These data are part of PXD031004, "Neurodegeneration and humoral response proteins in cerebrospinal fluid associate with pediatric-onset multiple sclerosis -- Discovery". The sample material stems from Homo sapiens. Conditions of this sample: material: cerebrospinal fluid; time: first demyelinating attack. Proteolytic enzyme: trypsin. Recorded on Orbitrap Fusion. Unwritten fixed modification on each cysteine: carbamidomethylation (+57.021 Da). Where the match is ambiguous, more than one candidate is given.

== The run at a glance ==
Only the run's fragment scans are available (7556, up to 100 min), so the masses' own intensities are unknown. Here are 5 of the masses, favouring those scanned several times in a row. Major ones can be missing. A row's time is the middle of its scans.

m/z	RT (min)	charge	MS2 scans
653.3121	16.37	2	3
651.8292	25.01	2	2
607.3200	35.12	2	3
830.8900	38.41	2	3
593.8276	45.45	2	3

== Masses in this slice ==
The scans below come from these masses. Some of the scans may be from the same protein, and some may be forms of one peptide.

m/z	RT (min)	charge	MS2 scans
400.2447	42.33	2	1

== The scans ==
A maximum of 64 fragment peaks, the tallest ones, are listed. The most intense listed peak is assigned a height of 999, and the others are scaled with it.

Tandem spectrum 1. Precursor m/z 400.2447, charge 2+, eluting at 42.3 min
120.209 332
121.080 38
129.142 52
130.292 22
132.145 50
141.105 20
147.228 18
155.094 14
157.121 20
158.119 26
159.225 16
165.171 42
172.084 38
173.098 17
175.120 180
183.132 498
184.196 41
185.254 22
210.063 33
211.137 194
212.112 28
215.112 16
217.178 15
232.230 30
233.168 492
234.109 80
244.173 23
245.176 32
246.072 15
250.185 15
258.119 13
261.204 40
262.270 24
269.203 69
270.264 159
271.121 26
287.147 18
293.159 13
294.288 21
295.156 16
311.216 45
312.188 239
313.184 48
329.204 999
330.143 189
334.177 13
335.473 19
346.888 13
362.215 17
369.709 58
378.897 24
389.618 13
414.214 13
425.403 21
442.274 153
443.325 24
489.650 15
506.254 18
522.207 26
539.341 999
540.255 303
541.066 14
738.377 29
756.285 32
Fragment annotation: y1+ +R at 175.120, y3+ +PG at 329.204, y4+ +L at 442.274, y5+ +P at 539.341, y2-NH3+ at 215.112, a2+ at 233.168
First choice: LFPLPGR, high, 98%
Protein: Multiple epidermal growth factor-like domains protein 8 (MEGF8, Q7Z7M0)

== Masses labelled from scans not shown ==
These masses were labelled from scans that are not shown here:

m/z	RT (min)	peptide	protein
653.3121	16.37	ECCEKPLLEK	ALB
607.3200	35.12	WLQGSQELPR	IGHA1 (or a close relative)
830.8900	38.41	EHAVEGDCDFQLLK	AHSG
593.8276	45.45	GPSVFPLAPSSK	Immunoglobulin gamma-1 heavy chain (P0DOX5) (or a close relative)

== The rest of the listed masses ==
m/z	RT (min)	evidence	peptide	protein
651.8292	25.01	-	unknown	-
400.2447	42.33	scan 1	LFPLPGR	MEGF8